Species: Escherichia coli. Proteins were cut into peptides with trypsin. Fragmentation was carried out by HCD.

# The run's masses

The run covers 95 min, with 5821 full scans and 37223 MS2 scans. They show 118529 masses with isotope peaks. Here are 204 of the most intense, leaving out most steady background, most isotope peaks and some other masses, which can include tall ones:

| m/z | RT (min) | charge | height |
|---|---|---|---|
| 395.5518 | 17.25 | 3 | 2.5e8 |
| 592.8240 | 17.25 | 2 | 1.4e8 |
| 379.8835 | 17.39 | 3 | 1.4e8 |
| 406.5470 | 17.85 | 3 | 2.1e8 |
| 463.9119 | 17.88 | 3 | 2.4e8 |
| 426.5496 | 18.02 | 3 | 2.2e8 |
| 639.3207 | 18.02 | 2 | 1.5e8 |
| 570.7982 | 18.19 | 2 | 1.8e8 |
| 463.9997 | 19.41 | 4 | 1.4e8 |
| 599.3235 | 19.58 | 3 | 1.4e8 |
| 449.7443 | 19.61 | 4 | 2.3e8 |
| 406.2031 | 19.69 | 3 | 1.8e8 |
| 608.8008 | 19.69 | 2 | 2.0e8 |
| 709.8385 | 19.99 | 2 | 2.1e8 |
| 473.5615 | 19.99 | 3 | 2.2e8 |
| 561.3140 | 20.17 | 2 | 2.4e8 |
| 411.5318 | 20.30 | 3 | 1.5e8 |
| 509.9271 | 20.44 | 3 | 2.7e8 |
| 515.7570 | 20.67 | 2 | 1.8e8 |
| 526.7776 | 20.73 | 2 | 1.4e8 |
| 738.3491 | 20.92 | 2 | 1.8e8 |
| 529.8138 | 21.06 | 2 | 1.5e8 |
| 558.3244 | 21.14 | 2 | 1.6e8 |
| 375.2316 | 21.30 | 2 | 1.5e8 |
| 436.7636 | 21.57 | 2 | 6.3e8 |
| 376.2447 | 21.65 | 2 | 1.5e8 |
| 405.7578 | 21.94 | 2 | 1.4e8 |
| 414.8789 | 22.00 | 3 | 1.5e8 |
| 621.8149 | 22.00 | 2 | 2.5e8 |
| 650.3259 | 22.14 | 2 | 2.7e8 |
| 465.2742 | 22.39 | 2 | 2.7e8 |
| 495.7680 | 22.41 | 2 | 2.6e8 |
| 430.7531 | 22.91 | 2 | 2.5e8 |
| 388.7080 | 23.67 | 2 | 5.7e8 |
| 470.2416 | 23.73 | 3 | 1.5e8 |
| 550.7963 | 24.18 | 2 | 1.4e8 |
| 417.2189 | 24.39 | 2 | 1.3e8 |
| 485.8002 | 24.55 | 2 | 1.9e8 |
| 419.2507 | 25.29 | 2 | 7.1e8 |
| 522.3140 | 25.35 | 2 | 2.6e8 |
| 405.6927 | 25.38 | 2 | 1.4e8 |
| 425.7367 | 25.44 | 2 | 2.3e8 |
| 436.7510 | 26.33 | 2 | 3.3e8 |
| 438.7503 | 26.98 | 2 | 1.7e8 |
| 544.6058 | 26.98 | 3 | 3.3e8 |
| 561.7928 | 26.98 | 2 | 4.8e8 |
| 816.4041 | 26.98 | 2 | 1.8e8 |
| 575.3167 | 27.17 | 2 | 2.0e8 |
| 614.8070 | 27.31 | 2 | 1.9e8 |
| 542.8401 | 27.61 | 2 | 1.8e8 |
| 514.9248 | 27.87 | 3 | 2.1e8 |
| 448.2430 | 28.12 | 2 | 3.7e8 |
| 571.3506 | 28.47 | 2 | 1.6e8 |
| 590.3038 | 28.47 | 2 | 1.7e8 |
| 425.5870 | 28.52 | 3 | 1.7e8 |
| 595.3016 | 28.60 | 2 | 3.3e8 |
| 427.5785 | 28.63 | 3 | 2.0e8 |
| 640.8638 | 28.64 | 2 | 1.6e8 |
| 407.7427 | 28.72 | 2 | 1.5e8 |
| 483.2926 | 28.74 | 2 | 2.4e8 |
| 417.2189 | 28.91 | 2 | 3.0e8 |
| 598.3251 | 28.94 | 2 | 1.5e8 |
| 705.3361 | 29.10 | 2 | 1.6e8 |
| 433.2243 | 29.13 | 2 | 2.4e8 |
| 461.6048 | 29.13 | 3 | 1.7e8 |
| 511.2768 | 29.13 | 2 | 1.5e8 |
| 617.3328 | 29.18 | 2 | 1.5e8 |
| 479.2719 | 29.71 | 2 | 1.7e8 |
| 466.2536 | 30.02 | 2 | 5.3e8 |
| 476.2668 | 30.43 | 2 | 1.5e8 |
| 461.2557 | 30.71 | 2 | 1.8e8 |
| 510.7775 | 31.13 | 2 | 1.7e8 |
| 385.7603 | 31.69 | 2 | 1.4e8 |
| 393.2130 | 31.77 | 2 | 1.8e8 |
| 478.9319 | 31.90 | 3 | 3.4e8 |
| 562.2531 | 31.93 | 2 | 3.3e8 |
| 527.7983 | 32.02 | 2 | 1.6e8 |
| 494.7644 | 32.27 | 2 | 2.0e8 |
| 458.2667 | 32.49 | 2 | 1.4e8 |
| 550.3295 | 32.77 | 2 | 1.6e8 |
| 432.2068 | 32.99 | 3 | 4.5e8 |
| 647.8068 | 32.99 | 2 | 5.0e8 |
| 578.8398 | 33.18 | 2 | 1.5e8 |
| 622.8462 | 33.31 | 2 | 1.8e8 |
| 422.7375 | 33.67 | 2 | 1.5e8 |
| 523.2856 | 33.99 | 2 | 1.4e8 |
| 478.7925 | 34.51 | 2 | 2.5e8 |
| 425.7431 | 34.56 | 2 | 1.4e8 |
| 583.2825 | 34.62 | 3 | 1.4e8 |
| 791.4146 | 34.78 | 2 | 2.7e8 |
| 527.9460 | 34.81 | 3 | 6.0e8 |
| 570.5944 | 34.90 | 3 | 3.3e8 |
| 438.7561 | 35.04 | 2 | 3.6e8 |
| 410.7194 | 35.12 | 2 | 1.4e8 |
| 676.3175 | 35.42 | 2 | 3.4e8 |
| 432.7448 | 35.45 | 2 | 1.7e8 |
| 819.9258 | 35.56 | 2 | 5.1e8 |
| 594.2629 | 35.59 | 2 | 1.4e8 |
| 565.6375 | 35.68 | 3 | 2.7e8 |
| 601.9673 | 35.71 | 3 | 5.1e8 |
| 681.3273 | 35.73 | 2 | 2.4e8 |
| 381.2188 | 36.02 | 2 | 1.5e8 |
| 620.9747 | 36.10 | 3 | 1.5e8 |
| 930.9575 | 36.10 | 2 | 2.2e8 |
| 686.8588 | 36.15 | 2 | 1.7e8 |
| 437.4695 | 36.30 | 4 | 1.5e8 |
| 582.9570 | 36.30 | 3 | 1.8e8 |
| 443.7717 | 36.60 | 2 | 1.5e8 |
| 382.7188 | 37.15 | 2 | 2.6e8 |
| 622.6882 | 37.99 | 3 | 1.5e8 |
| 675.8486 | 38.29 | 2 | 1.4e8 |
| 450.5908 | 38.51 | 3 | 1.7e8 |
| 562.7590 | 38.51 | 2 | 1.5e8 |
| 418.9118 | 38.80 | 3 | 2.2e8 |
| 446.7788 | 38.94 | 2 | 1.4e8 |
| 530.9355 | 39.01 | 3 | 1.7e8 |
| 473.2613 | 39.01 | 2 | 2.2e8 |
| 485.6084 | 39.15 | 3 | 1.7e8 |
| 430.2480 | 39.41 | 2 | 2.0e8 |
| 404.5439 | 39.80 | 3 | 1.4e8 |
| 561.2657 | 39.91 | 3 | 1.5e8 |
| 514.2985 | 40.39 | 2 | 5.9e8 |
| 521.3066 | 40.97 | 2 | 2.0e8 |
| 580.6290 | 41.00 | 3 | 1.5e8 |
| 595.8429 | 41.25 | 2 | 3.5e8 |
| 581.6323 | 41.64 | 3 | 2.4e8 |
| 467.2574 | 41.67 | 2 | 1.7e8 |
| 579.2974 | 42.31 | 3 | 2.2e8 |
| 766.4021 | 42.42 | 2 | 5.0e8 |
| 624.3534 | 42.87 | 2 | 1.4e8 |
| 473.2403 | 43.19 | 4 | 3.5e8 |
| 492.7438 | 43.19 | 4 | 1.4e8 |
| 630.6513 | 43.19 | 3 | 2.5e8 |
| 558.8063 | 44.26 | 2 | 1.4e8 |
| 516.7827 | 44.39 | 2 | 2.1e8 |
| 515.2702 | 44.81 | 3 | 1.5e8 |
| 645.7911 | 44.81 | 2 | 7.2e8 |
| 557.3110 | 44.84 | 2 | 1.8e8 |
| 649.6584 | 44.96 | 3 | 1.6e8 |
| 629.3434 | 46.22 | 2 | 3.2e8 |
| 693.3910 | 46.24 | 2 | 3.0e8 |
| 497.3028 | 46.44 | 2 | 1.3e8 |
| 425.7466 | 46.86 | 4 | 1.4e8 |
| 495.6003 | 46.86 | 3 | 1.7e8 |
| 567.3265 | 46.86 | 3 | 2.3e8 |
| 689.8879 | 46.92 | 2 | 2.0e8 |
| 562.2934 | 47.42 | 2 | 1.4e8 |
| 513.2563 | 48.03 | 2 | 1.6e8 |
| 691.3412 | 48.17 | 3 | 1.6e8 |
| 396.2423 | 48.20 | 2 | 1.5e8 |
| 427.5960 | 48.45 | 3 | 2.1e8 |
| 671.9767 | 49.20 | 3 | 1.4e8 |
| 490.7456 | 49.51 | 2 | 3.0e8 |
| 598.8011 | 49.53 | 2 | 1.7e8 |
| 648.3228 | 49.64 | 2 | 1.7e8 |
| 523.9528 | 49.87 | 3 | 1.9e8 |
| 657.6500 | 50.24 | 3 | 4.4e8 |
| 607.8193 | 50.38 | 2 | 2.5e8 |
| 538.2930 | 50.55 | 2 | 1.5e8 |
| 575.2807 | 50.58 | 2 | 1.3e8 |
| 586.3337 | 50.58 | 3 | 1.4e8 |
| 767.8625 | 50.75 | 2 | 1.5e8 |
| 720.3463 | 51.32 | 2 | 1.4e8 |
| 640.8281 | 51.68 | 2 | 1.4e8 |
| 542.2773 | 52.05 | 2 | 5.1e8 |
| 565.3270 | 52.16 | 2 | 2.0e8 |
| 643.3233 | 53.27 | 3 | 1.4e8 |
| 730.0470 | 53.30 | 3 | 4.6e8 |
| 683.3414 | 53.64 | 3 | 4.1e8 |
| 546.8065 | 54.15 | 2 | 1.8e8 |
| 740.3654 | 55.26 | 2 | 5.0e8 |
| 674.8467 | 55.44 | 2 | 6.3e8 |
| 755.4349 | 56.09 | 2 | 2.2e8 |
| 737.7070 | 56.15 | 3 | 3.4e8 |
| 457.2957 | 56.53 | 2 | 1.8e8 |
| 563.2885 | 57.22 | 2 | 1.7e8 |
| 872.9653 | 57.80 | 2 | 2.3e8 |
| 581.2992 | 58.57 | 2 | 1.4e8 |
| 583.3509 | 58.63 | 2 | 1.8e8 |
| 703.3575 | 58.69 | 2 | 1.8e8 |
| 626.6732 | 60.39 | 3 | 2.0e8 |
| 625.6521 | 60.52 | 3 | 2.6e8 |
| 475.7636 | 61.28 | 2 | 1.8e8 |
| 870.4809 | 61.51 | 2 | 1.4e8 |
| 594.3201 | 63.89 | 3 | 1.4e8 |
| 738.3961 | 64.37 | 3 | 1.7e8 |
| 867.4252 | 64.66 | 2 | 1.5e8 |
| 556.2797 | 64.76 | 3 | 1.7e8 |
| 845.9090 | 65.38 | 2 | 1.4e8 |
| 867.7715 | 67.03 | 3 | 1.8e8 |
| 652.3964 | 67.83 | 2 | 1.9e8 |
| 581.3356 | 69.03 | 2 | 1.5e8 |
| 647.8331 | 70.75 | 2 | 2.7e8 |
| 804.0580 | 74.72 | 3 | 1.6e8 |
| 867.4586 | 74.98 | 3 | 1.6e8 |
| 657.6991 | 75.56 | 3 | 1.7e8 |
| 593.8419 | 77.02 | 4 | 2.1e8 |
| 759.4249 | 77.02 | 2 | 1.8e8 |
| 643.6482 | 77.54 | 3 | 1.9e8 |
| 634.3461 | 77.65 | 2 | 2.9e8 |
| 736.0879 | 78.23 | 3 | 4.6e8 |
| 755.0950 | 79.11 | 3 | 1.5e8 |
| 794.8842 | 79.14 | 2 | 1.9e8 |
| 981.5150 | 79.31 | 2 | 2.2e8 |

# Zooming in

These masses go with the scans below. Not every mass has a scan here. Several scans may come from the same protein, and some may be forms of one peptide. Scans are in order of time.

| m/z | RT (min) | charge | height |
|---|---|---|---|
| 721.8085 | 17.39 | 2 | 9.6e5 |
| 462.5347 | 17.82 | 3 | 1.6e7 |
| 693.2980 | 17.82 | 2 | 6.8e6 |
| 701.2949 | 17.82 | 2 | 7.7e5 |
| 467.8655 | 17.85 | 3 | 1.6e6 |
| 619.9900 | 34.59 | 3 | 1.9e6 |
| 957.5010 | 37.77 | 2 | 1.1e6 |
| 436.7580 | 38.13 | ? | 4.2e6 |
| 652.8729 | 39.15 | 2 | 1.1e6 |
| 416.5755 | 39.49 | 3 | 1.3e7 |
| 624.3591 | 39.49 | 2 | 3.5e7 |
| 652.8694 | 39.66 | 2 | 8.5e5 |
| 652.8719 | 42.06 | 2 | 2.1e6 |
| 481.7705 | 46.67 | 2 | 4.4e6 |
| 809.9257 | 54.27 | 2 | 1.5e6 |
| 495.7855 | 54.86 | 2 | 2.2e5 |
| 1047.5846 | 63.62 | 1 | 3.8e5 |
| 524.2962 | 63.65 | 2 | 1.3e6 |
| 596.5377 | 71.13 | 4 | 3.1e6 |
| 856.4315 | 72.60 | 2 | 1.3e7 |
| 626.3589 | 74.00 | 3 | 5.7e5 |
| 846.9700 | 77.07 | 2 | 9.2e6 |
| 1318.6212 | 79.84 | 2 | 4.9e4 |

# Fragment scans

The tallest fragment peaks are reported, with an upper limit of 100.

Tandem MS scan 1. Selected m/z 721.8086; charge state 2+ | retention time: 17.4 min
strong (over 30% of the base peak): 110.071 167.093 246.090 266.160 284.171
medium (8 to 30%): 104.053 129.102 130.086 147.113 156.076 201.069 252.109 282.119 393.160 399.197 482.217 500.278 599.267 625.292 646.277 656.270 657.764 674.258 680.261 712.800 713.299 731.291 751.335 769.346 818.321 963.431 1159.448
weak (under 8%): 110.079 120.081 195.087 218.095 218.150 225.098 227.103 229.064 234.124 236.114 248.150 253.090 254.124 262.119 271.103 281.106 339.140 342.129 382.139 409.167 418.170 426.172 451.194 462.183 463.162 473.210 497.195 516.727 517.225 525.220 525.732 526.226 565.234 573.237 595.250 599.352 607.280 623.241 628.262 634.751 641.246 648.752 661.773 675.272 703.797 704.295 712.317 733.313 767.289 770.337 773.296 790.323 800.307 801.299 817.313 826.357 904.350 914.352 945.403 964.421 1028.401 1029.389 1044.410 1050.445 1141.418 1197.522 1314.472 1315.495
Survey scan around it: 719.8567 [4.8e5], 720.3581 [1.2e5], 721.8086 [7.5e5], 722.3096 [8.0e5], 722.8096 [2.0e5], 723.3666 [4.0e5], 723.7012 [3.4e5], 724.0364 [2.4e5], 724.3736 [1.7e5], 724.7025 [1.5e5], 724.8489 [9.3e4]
Peak labels:
mz,ion
147.113,y1
284.171,y2
399.197,y3
625.292,y5
712.317,y6
769.346,y7
963.431,y8
482.217,y8++
1050.445,y9
525.732,y9++
1197.522,y10
599.267,y10++
246.090,b2
393.160,b3
731.291,b6
818.321,b7
1044.410,b9
1159.448,b10
648.752,b11++
129.102,y1-H2O
130.086,y1-NH3
266.160,y2-H2O
607.280,y5-H2O
751.335,y7-H2O
473.210,y8-H2O++
516.727,y9-H2O++
517.225,y9-NH3++
229.064,b2-NH3
462.183,b4-H2O
463.162,b4-NH3
800.307,b7-H2O
801.299,b7-NH3
218.095,a2
790.323,a7
712.800,precursor-H2O++
713.299,precursor-NH3++
227.103,int PE
234.124,int NF-CO
252.109,int H[+57.0215]G
254.124,int SH[+57.0215]-CO
262.119,int NF
282.119,int SH[+57.0215]
339.140,int SH[+57.0215]G
342.129,int PED
426.172,int SH[+57.0215]GS
104.053,imm(M)
110.071,imm(H)
120.081,imm(F)
Leading candidate: MNFSH[+57.0215]GSPEDHK (favoured, 75%)
Protein: Pyruvate kinase II (pykA, P21599), if the peptide is right

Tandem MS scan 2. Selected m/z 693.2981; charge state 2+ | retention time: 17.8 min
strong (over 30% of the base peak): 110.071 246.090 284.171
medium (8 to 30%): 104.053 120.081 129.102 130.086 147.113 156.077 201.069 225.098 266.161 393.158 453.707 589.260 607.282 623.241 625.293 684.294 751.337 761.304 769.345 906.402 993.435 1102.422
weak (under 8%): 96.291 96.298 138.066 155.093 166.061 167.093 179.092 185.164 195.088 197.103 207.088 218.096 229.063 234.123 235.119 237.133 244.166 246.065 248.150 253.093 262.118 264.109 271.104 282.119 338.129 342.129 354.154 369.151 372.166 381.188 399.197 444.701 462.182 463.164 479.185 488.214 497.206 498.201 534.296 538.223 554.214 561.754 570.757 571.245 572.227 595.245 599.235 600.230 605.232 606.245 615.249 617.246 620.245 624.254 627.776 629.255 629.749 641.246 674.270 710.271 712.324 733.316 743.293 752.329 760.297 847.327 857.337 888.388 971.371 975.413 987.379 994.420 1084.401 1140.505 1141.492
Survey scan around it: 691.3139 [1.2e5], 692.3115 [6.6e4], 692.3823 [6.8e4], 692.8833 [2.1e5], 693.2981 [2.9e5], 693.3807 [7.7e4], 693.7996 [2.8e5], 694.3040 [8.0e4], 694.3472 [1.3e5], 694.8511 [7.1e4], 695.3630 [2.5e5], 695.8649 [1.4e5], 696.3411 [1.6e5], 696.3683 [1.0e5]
Peak labels:
mz,ion
147.113,y1
284.171,y2
399.197,y3
625.293,y5
712.324,y6
769.345,y7
906.402,y8
453.707,y8++
993.435,y9
1140.505,y10
570.757,y10++
627.776,y11++
246.090,b2
393.158,b3
617.246,b5
674.270,b6
761.304,b7
1102.422,b10
620.245,b11++
129.102,y1-H2O
130.086,y1-NH3
266.161,y2-H2O
381.188,y3-H2O
607.282,y5-H2O
751.337,y7-H2O
888.388,y8-H2O
444.701,y8-H2O++
488.214,y9-H2O++
561.754,y10-H2O++
229.063,b2-NH3
462.182,b4-H2O
463.164,b4-NH3
599.235,b5-H2O
743.293,b7-H2O
218.096,a2
684.294,precursor-H2O++
167.093,int HG-CO
195.088,int HG
197.103,int SH-CO
207.088,int SH-H2O
225.098,int SH
234.123,int NF-CO
253.093,int DH
262.118,int NF
264.109,int SHG-H2O
282.119,int SHG
342.129,int PED
354.154,int FSH-H2O
369.151,int SHGS
372.166,int FSH
479.185,int PEDH
104.053,imm(M)
110.071,imm(H)
120.081,imm(F)
Leading candidate: MNFSHGSPEDHK (secure, 99%)
Protein: Pyruvate kinase II (pykA, P21599)

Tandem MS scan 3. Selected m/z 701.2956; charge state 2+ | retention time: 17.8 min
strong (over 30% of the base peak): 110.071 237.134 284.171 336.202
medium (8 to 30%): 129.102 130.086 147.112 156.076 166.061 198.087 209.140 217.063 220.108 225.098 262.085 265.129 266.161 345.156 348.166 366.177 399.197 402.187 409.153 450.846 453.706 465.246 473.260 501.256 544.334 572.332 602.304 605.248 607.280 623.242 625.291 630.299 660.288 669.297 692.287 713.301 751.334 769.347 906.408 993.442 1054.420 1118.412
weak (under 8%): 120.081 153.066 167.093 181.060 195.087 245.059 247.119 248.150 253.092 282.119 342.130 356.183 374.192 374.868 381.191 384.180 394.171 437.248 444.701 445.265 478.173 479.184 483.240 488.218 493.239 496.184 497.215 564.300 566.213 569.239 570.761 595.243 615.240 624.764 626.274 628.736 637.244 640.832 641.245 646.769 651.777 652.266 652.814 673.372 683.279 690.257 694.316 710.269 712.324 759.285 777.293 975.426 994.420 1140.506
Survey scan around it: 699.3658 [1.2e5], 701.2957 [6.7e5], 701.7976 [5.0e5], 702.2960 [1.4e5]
Relative to scan 2, the neutral mass is about 16.00 Da heavier. Shared peaks include scan 2's y5, y6, y7, y8, y8++, y9, y10 and y10++. Shifted by that mass: scan 2's b2 to 262.085, b3 to 409.153, b6 to 690.257, b7 to 777.293, b10 to 1118.412.
Peak labels:
mz,ion
147.112,y1
284.171,y2
399.197,y3
625.291,y5
712.324,y6
769.347,y7
906.408,y8
453.706,y8++
993.442,y9
497.215,y9++
1140.506,y10
570.761,y10++
262.085,b2
409.153,b3
496.184,b4
690.257,b6
777.293,b7
1118.412,b10
129.102,y1-H2O
130.086,y1-NH3
266.161,y2-H2O
381.191,y3-H2O
607.280,y5-H2O
694.316,y6-H2O
751.334,y7-H2O
444.701,y8-H2O++
975.426,y9-H2O
488.218,y9-H2O++
198.087,b2-CH4SO
245.059,b2-NH3
345.156,b3-CH4SO
478.173,b4-H2O
615.240,b5-H2O
713.301,b7-CH4SO
759.285,b7-H2O
1054.420,b10-CH4SO
669.297,precursor-CH4SO++
692.287,precursor-H2O++
282.119,int SHG
342.130,int PED
479.184,int PEDH
110.071,imm(H)
120.081,imm(F)
Leading candidate: M[+15.9949]NFSHGSPEDHK (secure, 99%)
Protein: Pyruvate kinase II (pykA, P21599)

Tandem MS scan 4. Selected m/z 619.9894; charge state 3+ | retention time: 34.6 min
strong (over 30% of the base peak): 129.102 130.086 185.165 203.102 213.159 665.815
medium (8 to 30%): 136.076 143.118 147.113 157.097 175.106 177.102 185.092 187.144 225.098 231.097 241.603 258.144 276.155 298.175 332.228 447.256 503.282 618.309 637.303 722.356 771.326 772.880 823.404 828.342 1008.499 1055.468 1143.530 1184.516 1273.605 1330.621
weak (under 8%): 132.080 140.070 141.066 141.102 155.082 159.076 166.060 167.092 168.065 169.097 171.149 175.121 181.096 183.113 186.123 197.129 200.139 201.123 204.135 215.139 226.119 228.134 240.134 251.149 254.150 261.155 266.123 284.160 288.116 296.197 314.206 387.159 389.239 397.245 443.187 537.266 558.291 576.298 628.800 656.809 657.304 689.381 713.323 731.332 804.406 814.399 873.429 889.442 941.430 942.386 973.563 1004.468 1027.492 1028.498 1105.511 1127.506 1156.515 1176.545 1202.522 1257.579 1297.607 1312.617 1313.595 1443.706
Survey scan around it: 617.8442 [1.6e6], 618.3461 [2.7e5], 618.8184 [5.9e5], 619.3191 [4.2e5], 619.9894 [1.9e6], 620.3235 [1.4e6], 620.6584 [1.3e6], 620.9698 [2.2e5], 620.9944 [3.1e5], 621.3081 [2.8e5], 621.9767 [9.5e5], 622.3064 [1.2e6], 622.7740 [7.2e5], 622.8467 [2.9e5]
Peak labels:
mz,ion
147.113,y1
276.155,y2
389.239,y3
503.282,y4
618.309,y5
889.442,y7
1004.468,y8
1105.511,y9
1176.545,y10
1273.605,y11
637.303,y11++
1330.621,y12
665.815,y12++
1443.706,y13
722.356,y13++
772.880,y14++
823.404,y15++
213.159,b2
314.206,b3
129.102,y1-H2O
130.086,y1-NH3
258.144,y2-H2O
1312.617,y12-H2O
1313.595,y12-NH3
656.809,y12-H2O++
657.304,y12-NH3++
814.399,y15-H2O++
296.197,b3-H2O
397.245,b4-H2O
185.165,a2
141.102,int PA-CO
155.082,int GP
169.097,int PA
175.106,int TT-CO
183.113,int VT-H2O
185.092,int TT-H2O
187.144,int TL-CO
197.129,int TL-H2O
200.139,int NL-CO
201.123,int VT
203.102,int TT
215.139,int TL
226.119,int GPA
228.134,int NL
288.116,int ATD
387.159,int DRD
Leading candidate: IVTTLGPATDRDN[+0.9840]NLEK (probable, 95%)
Protein: Pyruvate kinase II (pykA, P21599)

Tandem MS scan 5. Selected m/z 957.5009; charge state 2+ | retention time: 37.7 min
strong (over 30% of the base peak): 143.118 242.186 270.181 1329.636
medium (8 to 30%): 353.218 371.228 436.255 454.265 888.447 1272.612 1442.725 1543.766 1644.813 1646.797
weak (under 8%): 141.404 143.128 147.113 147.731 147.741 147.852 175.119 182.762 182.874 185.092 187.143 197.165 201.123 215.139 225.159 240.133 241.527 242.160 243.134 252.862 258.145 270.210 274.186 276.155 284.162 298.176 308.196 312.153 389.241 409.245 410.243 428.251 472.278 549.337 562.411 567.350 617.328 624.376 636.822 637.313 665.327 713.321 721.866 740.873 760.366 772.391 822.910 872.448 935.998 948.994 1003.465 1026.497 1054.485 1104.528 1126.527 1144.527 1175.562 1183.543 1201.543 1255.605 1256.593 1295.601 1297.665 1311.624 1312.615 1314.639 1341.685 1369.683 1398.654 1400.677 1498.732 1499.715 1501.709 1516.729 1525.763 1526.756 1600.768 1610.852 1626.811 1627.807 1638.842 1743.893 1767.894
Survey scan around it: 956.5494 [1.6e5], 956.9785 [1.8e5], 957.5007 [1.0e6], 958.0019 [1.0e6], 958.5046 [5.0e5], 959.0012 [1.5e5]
Compared with scan 4, this peptide measures about 56.04 Da heavier. Recurring here: that scan's y1, y2 and y3. Moved by the same mass, divided by the ion's charge: scan 4's y11 to 1329.636 (y12 here), y11++ to 665.327 (y12++ here).
Peak labels:
mz,ion
147.113,y1
276.155,y2
389.241,y3
617.328,y5
888.447,y7
1003.465,y8
1104.528,y9
1175.562,y10
1272.612,y11
636.822,y11++
1329.636,y12
665.327,y12++
1442.725,y13
721.866,y13++
1543.766,y14
772.391,y14++
1644.813,y15
822.910,y15++
1743.893,y16
872.448,y16++
270.181,b2
371.228,b3
472.278,b4
1297.665,b12
1525.763,b14
1638.842,b15
1767.894,b16
258.145,y2-H2O
1255.605,y11-NH3
1311.624,y12-H2O
1312.615,y12-NH3
1526.756,y14-NH3
1626.811,y15-H2O
1627.807,y15-NH3
353.218,b3-H2O
454.265,b4-H2O
567.350,b5-H2O
624.376,b6-H2O
143.118,a1
242.186,a2
1610.852,a15
948.994,precursor-NH3++
187.143,int TL-CO
201.123,int VT
215.139,int TL
243.134,int LE
Leading candidate: [+57.0215]-IVTTLGPATDRDNNLEK (favoured, 75%)
Protein: Pyruvate kinase II (pykA, P21599), if the peptide is right

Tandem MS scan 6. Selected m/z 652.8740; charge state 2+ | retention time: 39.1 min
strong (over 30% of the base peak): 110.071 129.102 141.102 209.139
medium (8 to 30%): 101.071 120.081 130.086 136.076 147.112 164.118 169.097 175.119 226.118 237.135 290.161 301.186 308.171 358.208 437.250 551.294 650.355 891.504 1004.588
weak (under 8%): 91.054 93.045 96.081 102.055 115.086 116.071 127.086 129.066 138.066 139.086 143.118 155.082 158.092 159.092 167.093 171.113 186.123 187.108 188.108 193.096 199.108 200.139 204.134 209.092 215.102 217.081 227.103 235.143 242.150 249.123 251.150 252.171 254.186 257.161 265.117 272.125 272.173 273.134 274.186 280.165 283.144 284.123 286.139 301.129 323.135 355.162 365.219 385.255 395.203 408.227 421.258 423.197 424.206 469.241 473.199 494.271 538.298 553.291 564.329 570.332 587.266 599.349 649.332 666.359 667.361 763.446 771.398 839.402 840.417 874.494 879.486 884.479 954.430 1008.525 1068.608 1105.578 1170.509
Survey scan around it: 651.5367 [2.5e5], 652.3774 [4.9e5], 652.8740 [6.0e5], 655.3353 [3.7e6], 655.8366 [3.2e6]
Peak labels: none made
Leading candidate: unassigned

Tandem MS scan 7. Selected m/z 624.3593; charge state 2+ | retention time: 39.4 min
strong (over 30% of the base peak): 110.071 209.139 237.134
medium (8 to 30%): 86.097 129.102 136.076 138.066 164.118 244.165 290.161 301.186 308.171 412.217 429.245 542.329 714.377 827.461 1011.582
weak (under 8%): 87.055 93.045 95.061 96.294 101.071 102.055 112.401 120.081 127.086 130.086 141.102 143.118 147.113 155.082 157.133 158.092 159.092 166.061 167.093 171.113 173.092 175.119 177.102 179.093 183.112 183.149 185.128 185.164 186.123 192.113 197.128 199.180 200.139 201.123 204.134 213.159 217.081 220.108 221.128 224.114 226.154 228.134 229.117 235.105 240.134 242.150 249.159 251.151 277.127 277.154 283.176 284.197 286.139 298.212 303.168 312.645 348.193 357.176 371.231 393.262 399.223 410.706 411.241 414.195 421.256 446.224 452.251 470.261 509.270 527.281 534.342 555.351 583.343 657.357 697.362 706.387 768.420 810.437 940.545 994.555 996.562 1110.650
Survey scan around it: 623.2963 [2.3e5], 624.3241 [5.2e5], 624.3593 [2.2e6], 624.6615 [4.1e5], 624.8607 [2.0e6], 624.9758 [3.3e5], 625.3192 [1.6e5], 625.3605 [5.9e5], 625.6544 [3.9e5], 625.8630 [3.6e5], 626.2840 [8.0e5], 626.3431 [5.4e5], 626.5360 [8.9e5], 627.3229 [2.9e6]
Peak labels:
mz,ion
147.113,y1
244.165,y2
301.186,y3
429.245,y4
542.329,y5
657.357,y6
714.377,y7
827.461,y8
940.545,y9
1011.582,y10
1110.650,y11
237.134,b2
308.171,b3
421.256,b4
534.342,b5
706.387,b7
129.102,y1-H2O
130.086,y1-NH3
226.154,y2-H2O
283.176,y3-H2O
412.217,y4-NH3
810.437,y8-NH3
994.555,y10-NH3
290.161,b3-H2O
209.139,a2
393.262,a4
127.086,int GP-CO
143.118,int VA-CO
155.082,int GP
157.133,int AI-CO
171.113,int VA
185.128,int AI
201.123,int DL-CO
229.117,int DL
242.150,int LQ
284.197,int VAI
286.139,int LGD
298.212,int AIL
357.176,int DLQ
399.223,int ILGD
414.195,int GDLQ
86.097,imm(L/I)
101.071,imm(Q)
110.071,imm(H)
Leading candidate: HVAILGDLQGPK (secure, 99%)
Protein: Pyruvate kinase II (pykA, P21599)

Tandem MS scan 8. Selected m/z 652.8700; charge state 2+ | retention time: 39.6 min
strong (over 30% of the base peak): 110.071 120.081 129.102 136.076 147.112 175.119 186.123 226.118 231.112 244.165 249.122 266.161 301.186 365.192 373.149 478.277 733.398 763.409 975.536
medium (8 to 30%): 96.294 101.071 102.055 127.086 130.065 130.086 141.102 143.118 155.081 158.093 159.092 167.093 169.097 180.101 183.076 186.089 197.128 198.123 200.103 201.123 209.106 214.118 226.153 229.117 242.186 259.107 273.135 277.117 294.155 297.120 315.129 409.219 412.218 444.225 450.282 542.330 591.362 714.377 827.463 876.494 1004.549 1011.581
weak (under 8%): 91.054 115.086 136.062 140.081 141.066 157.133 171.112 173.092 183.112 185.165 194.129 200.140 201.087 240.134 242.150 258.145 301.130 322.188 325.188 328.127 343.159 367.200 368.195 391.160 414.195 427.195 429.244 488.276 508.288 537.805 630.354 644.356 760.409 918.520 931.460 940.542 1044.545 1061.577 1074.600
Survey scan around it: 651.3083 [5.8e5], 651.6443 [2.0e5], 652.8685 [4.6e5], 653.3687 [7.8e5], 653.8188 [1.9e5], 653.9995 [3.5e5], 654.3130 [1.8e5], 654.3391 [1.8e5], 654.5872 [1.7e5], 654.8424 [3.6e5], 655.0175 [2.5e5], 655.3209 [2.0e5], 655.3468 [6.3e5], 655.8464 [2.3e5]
Peak labels:
mz,ion
147.112,y1
244.165,y2
301.186,y3
429.244,y4
542.330,y5
714.377,y7
827.463,y8
940.542,y9
1011.581,y10
294.155,b2
365.192,b3
478.277,b4
591.362,b5
763.409,b7
876.494,b8
1004.549,b9
1061.577,b10
129.102,y1-H2O
130.086,y1-NH3
226.153,y2-H2O
412.218,y4-NH3
1044.545,b10-NH3
167.093,a1
266.161,a2
450.282,a4
644.356,precursor-NH3++
414.195,int GDLQ
101.071,imm(Q)
110.071,imm(H)
Leading candidate: [+57.0215]-HVAILGDLQGPK (uncertain, 45%) or H[+57.0215]VAILGDLQGPK (outside chance, 25%)
Protein: Pyruvate kinase II (pykA, P21599), if the peptide is right

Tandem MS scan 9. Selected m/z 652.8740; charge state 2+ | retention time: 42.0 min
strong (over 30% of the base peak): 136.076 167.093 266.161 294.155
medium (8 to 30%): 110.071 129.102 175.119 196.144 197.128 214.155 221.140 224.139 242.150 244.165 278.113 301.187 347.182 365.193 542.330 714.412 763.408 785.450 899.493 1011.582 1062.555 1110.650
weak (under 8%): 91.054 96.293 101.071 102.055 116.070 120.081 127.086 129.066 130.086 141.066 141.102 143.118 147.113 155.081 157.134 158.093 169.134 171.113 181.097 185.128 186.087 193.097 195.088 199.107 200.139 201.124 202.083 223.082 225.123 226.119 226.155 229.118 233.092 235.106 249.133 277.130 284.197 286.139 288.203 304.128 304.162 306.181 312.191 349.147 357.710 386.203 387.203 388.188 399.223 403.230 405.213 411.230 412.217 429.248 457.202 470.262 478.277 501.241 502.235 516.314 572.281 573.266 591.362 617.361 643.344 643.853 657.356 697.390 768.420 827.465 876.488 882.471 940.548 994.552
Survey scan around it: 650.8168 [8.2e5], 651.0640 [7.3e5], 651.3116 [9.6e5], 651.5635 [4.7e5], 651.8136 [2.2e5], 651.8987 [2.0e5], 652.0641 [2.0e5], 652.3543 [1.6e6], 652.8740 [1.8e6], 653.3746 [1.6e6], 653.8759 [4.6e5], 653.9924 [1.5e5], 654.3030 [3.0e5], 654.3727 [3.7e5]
Peak labels:
mz,ion
147.113,y1
244.165,y2
301.187,y3
429.248,y4
542.330,y5
657.356,y6
827.465,y8
940.548,y9
1011.582,y10
1110.650,y11
195.088,b1
294.155,b2
365.193,b3
478.277,b4
591.362,b5
763.408,b7
876.488,b8
129.102,y1-H2O
130.086,y1-NH3
226.155,y2-H2O
412.217,y4-NH3
994.552,y10-NH3
347.182,b3-H2O
167.093,a1
266.161,a2
127.086,int GP-CO
143.118,int VA-CO
155.081,int GP
157.134,int AI-CO
158.093,int QG-CO
171.113,int VA
185.128,int AI
186.087,int QG
201.124,int DL-CO
214.155,int LQ-CO
229.118,int DL
242.150,int LQ
284.197,int VAI
286.139,int LGD
399.223,int ILGD
101.071,imm(Q)
110.071,imm(H)
Leading candidate: [+57.0215]-HVAILGDLQGPK (uncertain, 45%) or H[+57.0215]VAILGDLQGPK (uncertain, 45%)
Protein: Pyruvate kinase II (pykA, P21599)

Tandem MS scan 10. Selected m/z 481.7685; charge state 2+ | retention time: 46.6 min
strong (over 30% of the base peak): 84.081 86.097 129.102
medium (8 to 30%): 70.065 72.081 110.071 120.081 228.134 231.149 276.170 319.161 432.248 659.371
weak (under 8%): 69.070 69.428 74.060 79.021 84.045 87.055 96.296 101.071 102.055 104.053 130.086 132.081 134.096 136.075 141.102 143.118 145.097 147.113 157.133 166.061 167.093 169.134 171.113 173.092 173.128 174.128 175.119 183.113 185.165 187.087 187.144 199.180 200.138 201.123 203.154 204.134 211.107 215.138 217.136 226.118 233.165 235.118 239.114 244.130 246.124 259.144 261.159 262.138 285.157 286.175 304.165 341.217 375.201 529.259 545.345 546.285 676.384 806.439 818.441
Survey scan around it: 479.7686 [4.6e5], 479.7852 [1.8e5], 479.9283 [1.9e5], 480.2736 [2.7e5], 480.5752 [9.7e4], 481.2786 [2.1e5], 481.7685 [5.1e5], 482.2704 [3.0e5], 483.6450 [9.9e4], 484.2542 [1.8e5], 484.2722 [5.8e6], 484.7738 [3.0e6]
Peak labels:
mz,ion
147.113,y1
262.138,y2
319.161,y3
432.248,y4
546.285,y5
659.371,y6
806.439,y7
304.165,b2
130.086,y1-NH3
244.130,y2-H2O
529.259,y5-NH3
129.102,a1
276.170,a2
143.118,int IG-CO
171.113,int IG
200.138,int LN-CO
228.134,int LN
233.165,int FL-CO
261.159,int FL
285.157,int NIG
341.217,int LNI
375.201,int FLN
72.081,imm(V)
84.081,imm(K-NH3)
86.097,imm(L/I)
87.055,imm(N)
120.081,imm(F)
Leading candidate: [+57.0215]-VFLNIGDK (probable, 90%)
Protein: Pyruvate kinase II (pykA, P21599)

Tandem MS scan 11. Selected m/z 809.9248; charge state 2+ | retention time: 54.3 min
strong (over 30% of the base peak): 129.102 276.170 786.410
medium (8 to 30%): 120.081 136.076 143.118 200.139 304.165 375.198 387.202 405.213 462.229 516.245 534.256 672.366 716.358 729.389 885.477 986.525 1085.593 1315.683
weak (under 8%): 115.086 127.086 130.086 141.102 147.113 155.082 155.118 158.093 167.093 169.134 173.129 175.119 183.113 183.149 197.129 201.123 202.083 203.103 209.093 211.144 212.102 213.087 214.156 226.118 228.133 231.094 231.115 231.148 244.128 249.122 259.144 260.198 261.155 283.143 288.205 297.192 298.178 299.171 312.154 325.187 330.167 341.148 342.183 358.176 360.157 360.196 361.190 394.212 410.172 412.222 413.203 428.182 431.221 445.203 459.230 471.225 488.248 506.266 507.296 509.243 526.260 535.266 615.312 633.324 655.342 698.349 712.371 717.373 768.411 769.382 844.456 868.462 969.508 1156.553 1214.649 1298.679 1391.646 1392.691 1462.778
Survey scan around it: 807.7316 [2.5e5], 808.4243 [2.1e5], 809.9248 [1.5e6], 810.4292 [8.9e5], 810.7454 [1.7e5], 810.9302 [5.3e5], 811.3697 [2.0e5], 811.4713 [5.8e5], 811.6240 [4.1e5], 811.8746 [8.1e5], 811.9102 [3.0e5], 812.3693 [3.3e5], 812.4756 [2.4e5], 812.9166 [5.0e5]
Peak labels:
mz,ion
147.113,y1
261.155,y2
375.198,y3
462.229,y4
672.366,y6
729.389,y7
786.410,y8
885.477,y9
986.525,y10
1085.593,y11
1315.683,y13
304.165,b2
405.213,b3
534.256,b4
633.324,b5
130.086,y1-NH3
244.128,y2-NH3
358.176,y3-NH3
445.203,y4-NH3
655.342,y6-NH3
769.382,y8-NH3
387.202,b3-H2O
516.245,b4-H2O
615.312,b5-H2O
716.358,b6-H2O
129.102,a1
276.170,a2
127.086,int GP-CO
155.082,int GP
173.129,int VT-CO
183.113,int VT-H2O
183.149,int PL-CO
201.123,int VT
202.083,int SN
211.144,int PL
212.102,int GGP
249.122,int FT
298.178,int PLS
312.154,int TEV-H2O
325.187,int GGPL
330.167,int TEV
526.260,int PLSNN
120.081,imm(F)
Leading candidate: [+57.0215]-VFTEVTVGGPLSNNK (favoured, 70%)
Protein: Pyruvate kinase II (pykA, P21599), if the peptide is right

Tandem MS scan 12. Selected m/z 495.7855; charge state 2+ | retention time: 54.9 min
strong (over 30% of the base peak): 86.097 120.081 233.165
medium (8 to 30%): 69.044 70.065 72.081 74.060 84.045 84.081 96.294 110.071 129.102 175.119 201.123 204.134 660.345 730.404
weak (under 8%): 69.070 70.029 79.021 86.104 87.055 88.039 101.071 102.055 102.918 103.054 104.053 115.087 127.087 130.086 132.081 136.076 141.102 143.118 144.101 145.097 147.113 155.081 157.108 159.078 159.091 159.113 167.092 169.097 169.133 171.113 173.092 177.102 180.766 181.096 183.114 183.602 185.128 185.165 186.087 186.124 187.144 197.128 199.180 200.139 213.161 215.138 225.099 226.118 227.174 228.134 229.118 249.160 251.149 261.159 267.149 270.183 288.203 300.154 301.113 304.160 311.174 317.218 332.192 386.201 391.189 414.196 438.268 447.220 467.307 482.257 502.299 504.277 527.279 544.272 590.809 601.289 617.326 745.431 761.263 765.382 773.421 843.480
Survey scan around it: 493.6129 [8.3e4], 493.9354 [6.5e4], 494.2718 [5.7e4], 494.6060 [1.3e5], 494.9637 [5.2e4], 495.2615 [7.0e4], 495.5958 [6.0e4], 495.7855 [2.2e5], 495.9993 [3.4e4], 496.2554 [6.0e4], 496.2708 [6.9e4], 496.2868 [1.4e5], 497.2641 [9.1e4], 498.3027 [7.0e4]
Peak labels:
mz,ion
147.113,y1
204.134,y2
317.218,y3
502.299,y5
617.326,y6
730.404,y7
843.480,y8
261.159,b2
129.102,y1-H2O
130.086,y1-NH3
186.124,y2-H2O
233.165,a2
143.118,int LG-CO
171.113,int LG
186.087,int AN
199.180,int LL-CO
200.139,int NL-CO
201.123,int LD-CO
227.174,int LL
228.134,int NL
229.118,int LD
300.154,int LDA
301.113,int DAN
414.196,int LDAN
84.081,imm(K-NH3)
86.097,imm(L/I)
87.055,imm(N)
88.039,imm(D)
120.081,imm(F)
Leading candidate: FLLDANLGK (secure, 99%)
Protein: Pyruvate kinase II (pykA, P21599)

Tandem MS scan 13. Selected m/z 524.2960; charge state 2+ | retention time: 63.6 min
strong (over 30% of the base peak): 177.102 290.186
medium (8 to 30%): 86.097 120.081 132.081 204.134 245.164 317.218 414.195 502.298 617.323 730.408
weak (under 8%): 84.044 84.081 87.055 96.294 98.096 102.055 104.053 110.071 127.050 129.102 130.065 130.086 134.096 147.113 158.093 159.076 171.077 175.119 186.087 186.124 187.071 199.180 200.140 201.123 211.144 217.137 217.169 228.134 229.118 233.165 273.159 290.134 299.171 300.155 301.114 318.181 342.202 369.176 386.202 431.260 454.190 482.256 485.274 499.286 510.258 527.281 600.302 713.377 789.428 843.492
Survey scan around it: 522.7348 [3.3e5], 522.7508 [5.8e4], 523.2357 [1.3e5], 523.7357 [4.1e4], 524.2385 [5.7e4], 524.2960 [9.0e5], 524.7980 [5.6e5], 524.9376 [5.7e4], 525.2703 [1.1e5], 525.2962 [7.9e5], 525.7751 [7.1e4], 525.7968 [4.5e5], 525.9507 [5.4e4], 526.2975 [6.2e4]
Relative to scan 12, this peptide measures about 57.02 Da heavier. Shared peaks include that scan's y1, y2, y3, y5, y7 and y8. Shifted by that mass: that scan's b2 to 318.181.
Peak labels:
mz,ion
147.113,y1
204.134,y2
317.218,y3
502.298,y5
730.408,y7
843.492,y8
318.181,b2
431.260,b3
617.323,b5
129.102,y1-H2O
130.086,y1-NH3
186.124,y2-H2O
485.274,y5-NH3
600.302,y6-NH3
713.377,y7-NH3
177.102,a1
290.186,a2
158.093,int AN-CO
159.076,int DA-CO
186.087,int AN
187.071,int DA
200.140,int NL-CO
201.123,int LD-CO
228.134,int NL
229.118,int LD
299.171,int ANL
300.155,int LDA
301.114,int DAN
342.202,int LLD
414.195,int LDAN
84.081,imm(K-NH3)
86.097,imm(L/I)
87.055,imm(N)
120.081,imm(F)
Leading candidate: [+57.0215]-FLLDANLGK (probable, 90%)
Protein: Pyruvate kinase II (pykA, P21599)

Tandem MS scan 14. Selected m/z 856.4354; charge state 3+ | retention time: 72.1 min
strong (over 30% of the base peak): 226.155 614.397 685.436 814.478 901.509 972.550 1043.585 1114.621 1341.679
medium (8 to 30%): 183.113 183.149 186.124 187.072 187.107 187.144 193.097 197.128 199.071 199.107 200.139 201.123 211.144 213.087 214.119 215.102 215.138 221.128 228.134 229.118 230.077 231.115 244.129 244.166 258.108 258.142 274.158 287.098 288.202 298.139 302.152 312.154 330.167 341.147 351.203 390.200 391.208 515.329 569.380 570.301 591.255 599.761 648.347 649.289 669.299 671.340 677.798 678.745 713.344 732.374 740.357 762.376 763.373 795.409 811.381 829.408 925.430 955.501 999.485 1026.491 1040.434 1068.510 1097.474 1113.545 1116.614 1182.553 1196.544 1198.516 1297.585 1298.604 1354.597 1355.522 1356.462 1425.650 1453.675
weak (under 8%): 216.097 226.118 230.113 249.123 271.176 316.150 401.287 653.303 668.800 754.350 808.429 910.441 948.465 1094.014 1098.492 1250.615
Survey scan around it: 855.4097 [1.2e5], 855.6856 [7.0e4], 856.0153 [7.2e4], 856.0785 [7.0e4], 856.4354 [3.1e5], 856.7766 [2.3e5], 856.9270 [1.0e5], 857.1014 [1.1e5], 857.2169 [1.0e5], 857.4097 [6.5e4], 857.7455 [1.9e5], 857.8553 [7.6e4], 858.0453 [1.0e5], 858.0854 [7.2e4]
Peak labels:
mz,ion
288.202,y2
401.287,y3
515.329,y4
614.397,y5
685.436,y6
814.478,y7
901.509,y8
972.550,y9
1043.585,y10
1114.621,y11
258.142,b3
648.347,b6
795.409,b7
910.441,b8
1068.510,b10
1182.553,b11
1297.585,b12
649.289,b12++
1354.597,b13
677.798,b13++
1453.675,b14
271.176,y2-NH3
668.800,b13-H2O++
754.350,b15-NH3++
183.113,int VT-H2O
186.124,int VN-CO
197.128,int PV
199.107,int TP
200.139,int NL-CO
201.123,int VT
214.119,int VN
228.134,int NL
230.077,int ND
230.113,int AAS
287.098,int NDG
391.208,int PVH[+57.0215]
653.303,int PVH[+57.0215]FD
669.299,b13-H2O++ isotope
Leading candidate: GVTPVH[+57.0215]FDSANDGVAAASEAVNLLR (uncertain, 45%) or [+57.0215]-GVTPVHFDSANDGVAAASEAVNLLR (outside chance, 10%)
Protein: Pyruvate kinase II (pykA, P21599), if the peptide is right

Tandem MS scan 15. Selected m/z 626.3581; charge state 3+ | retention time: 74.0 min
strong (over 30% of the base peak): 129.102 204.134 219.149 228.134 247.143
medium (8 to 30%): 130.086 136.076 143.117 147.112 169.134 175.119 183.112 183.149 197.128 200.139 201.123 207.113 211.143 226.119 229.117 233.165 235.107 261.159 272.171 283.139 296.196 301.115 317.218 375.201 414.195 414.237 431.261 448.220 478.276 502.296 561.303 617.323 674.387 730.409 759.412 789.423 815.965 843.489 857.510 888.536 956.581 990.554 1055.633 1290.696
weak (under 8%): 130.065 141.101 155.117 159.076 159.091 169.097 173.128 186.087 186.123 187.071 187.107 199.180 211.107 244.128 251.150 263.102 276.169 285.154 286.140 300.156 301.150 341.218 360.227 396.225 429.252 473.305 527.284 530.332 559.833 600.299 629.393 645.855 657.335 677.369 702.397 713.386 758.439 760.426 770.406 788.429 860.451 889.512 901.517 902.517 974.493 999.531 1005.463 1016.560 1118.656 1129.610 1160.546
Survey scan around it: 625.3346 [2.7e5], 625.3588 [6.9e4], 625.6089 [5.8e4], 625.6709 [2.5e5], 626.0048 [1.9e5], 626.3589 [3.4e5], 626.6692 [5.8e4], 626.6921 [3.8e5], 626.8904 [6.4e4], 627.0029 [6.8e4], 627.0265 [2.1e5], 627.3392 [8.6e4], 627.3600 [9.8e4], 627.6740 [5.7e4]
Relative to scan 13, the neutral mass is about 829.48 Da heavier. Recurring here: scan 13's y1, y2, y3, y5, y7 and y8.
Peak labels:
mz,ion
147.112,y1
204.134,y2
317.218,y3
431.261,y4
502.296,y5
617.323,y6
730.409,y7
843.489,y8
990.554,y9
1118.656,y10
559.833,y10++
1290.696,y12
645.855,y12++
702.397,y13++
815.965,y15++
247.143,b2
360.227,b3
759.412,b7
129.102,y1-H2O
130.086,y1-NH3
186.123,y2-H2O
187.107,y2-NH3
414.237,y4-NH3
600.299,y6-NH3
300.156,y6-H2O++
713.386,y7-NH3
1016.560,b9-H2O
219.149,a2
285.154,int NIG
286.140,int IGD
301.115,int DAN
301.150,int GDK
341.218,int LNI
375.201,int FLN
414.195,int LDAN
448.220,int GDKF
Leading candidate: VFLNIGDKFLLDANLGK (secure, 99%)
Protein: Pyruvate kinase II (pykA, P21599)

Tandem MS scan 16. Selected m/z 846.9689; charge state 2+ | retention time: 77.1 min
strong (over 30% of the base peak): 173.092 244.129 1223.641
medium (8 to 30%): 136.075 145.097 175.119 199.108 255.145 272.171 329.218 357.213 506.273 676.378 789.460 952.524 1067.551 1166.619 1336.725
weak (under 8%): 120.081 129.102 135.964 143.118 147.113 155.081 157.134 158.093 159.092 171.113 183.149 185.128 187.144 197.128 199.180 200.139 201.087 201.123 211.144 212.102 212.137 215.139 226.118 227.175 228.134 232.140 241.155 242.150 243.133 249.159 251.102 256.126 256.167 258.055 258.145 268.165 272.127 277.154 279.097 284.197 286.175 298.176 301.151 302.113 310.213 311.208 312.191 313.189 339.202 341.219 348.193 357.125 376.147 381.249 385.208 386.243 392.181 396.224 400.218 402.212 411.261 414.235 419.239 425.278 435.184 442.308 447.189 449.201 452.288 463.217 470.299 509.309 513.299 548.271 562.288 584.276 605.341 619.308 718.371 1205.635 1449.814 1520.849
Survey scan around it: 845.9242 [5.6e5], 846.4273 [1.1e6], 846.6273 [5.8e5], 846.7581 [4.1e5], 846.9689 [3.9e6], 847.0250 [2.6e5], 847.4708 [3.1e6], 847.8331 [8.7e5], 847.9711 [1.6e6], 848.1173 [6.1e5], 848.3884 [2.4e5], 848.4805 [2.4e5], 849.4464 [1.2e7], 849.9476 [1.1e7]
Peak labels:
mz,ion
175.119,y1
272.171,y2
419.239,y3
506.273,y4
605.341,y5
676.378,y6
789.460,y7
952.524,y8
1067.551,y9
1166.619,y10
1223.641,y11
1336.725,y12
1449.814,y13
1520.849,y14
173.092,b2
244.129,b3
357.213,b4
470.299,b5
158.093,y1-NH3
255.145,y2-NH3
402.212,y3-NH3
1205.635,y11-H2O
155.081,b2-H2O
226.118,b3-H2O
339.202,b4-H2O
452.288,b5-H2O
509.309,b6-H2O
145.097,a2
329.218,a4
143.118,int IG-CO
157.134,int AL-CO
171.113,int IG
185.128,int AL
199.180,int LI-CO
227.175,int LI
249.159,int YL-CO
251.102,int DY-CO
256.167,int AAL
258.145,int AVS
277.154,int YL
279.097,int DY
284.197,int LIG
348.193,int YLA
385.208,int IGVD
392.181,int DYL
435.184,int GVDY
463.217,int DYLA
120.081,imm(F)
136.075,imm(Y)
Leading candidate: TAALIGVDYLAVSFPR (secure, 99%)
Protein: Pyruvate kinase II (pykA, P21599)

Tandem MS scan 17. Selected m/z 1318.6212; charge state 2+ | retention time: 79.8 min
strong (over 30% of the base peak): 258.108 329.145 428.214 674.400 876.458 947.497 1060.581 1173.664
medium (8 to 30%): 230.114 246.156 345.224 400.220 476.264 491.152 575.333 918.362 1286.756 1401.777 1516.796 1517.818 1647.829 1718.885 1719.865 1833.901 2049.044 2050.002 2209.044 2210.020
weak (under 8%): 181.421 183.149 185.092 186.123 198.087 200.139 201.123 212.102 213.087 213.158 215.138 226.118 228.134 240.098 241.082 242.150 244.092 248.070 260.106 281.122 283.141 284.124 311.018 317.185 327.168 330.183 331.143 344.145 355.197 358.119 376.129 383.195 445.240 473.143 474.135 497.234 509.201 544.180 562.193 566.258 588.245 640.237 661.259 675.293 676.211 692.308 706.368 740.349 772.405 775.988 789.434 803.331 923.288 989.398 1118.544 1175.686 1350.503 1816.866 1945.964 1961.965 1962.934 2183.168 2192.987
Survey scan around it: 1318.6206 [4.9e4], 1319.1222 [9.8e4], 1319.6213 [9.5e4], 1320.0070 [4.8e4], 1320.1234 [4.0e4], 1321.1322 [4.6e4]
Peak labels:
mz,ion
246.156,y2
345.224,y3
476.264,y4
575.333,y5
674.400,y6
789.434,y7
876.458,y8
947.497,y9
1060.581,y10
1173.664,y11
1286.756,y12
1401.777,y13
1516.796,y14
1647.829,y15
1718.885,y16
1833.901,y17
1961.965,y18
2209.044,y20
258.108,b2
329.145,b3
428.214,b4
588.245,b5
803.331,b7
918.362,b8
989.398,b9
1350.503,b12
772.405,y7-NH3
1816.866,y17-NH3
240.098,b2-H2O
230.114,a2
400.220,a4
244.092,int QD
248.070,int C[+57.0215]S
260.106,int VC[+57.0215]
330.183,int VVM
331.143,int AVC[+57.0215]
344.145,int DDI
358.119,int C[+57.0215]SQ-H2O
376.129,int C[+57.0215]SQ
491.152,int C[+57.0215]SQD
Leading candidate: [+57.0215]-AEAVC[+57.0215]SQDAMDDIILASDVVMVAR (favoured, 75%)
Protein: Pyruvate kinase II (pykA, P21599), if the peptide is right

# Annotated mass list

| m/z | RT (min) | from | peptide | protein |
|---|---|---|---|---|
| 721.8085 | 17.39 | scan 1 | MNFSH[+57.0215]GSPEDHK (uncertain) | pykA, if the peptide is right |
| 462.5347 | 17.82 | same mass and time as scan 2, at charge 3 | MNFSHGSPEDHK | pykA |
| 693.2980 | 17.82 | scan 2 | MNFSHGSPEDHK | pykA |
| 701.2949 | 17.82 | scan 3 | M[+15.9949]NFSHGSPEDHK | pykA |
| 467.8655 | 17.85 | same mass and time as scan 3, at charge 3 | M[+15.9949]NFSHGSPEDHK | pykA |
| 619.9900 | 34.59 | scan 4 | IVTTLGPATDRDN[+0.9840]NLEK | pykA |
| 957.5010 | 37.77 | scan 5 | [+57.0215]-IVTTLGPATDRDNNLEK (uncertain) | pykA, if the peptide is right |
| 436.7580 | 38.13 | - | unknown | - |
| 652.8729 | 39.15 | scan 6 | unknown | - |
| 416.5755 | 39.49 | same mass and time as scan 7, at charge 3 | HVAILGDLQGPK | pykA |
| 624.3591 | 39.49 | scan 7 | HVAILGDLQGPK | pykA |
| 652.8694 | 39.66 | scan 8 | [+57.0215]-HVAILGDLQGPK (only a guess) | pykA, if the peptide is right |
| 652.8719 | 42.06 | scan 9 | [+57.0215]-HVAILGDLQGPK (site uncertain) | pykA |
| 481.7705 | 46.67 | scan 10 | [+57.0215]-VFLNIGDK | pykA |
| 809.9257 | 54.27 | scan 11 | [+57.0215]-VFTEVTVGGPLSNNK (uncertain) | pykA, if the peptide is right |
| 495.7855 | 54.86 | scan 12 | FLLDANLGK | pykA |
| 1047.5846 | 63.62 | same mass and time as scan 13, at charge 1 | [+57.0215]-FLLDANLGK | pykA |
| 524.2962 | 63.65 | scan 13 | [+57.0215]-FLLDANLGK | pykA |
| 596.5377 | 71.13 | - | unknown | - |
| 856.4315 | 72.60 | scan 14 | GVTPVH[+57.0215]FDSANDGVAAASEAVNLLR (only a guess) | pykA, if the peptide is right |
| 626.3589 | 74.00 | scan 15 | VFLNIGDKFLLDANLGK | pykA |
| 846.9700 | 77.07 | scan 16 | TAALIGVDYLAVSFPR | pykA |
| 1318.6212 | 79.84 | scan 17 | [+57.0215]-AEAVC[+57.0215]SQDAMDDIILASDVVMVAR (uncertain) | pykA, if the peptide is right |

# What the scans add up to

- Scans 2, 3, 4, 7, 9, 10, 12, 13, 15 and 16: 7 peptides of Pyruvate kinase II (pykA, P21599). These scans cover residues 10-26, 37-48, 64-75, 86-102 and 184-199 of its 480 residues. Scans 1, 5, 8, 11, 14 and 17 may belong here too.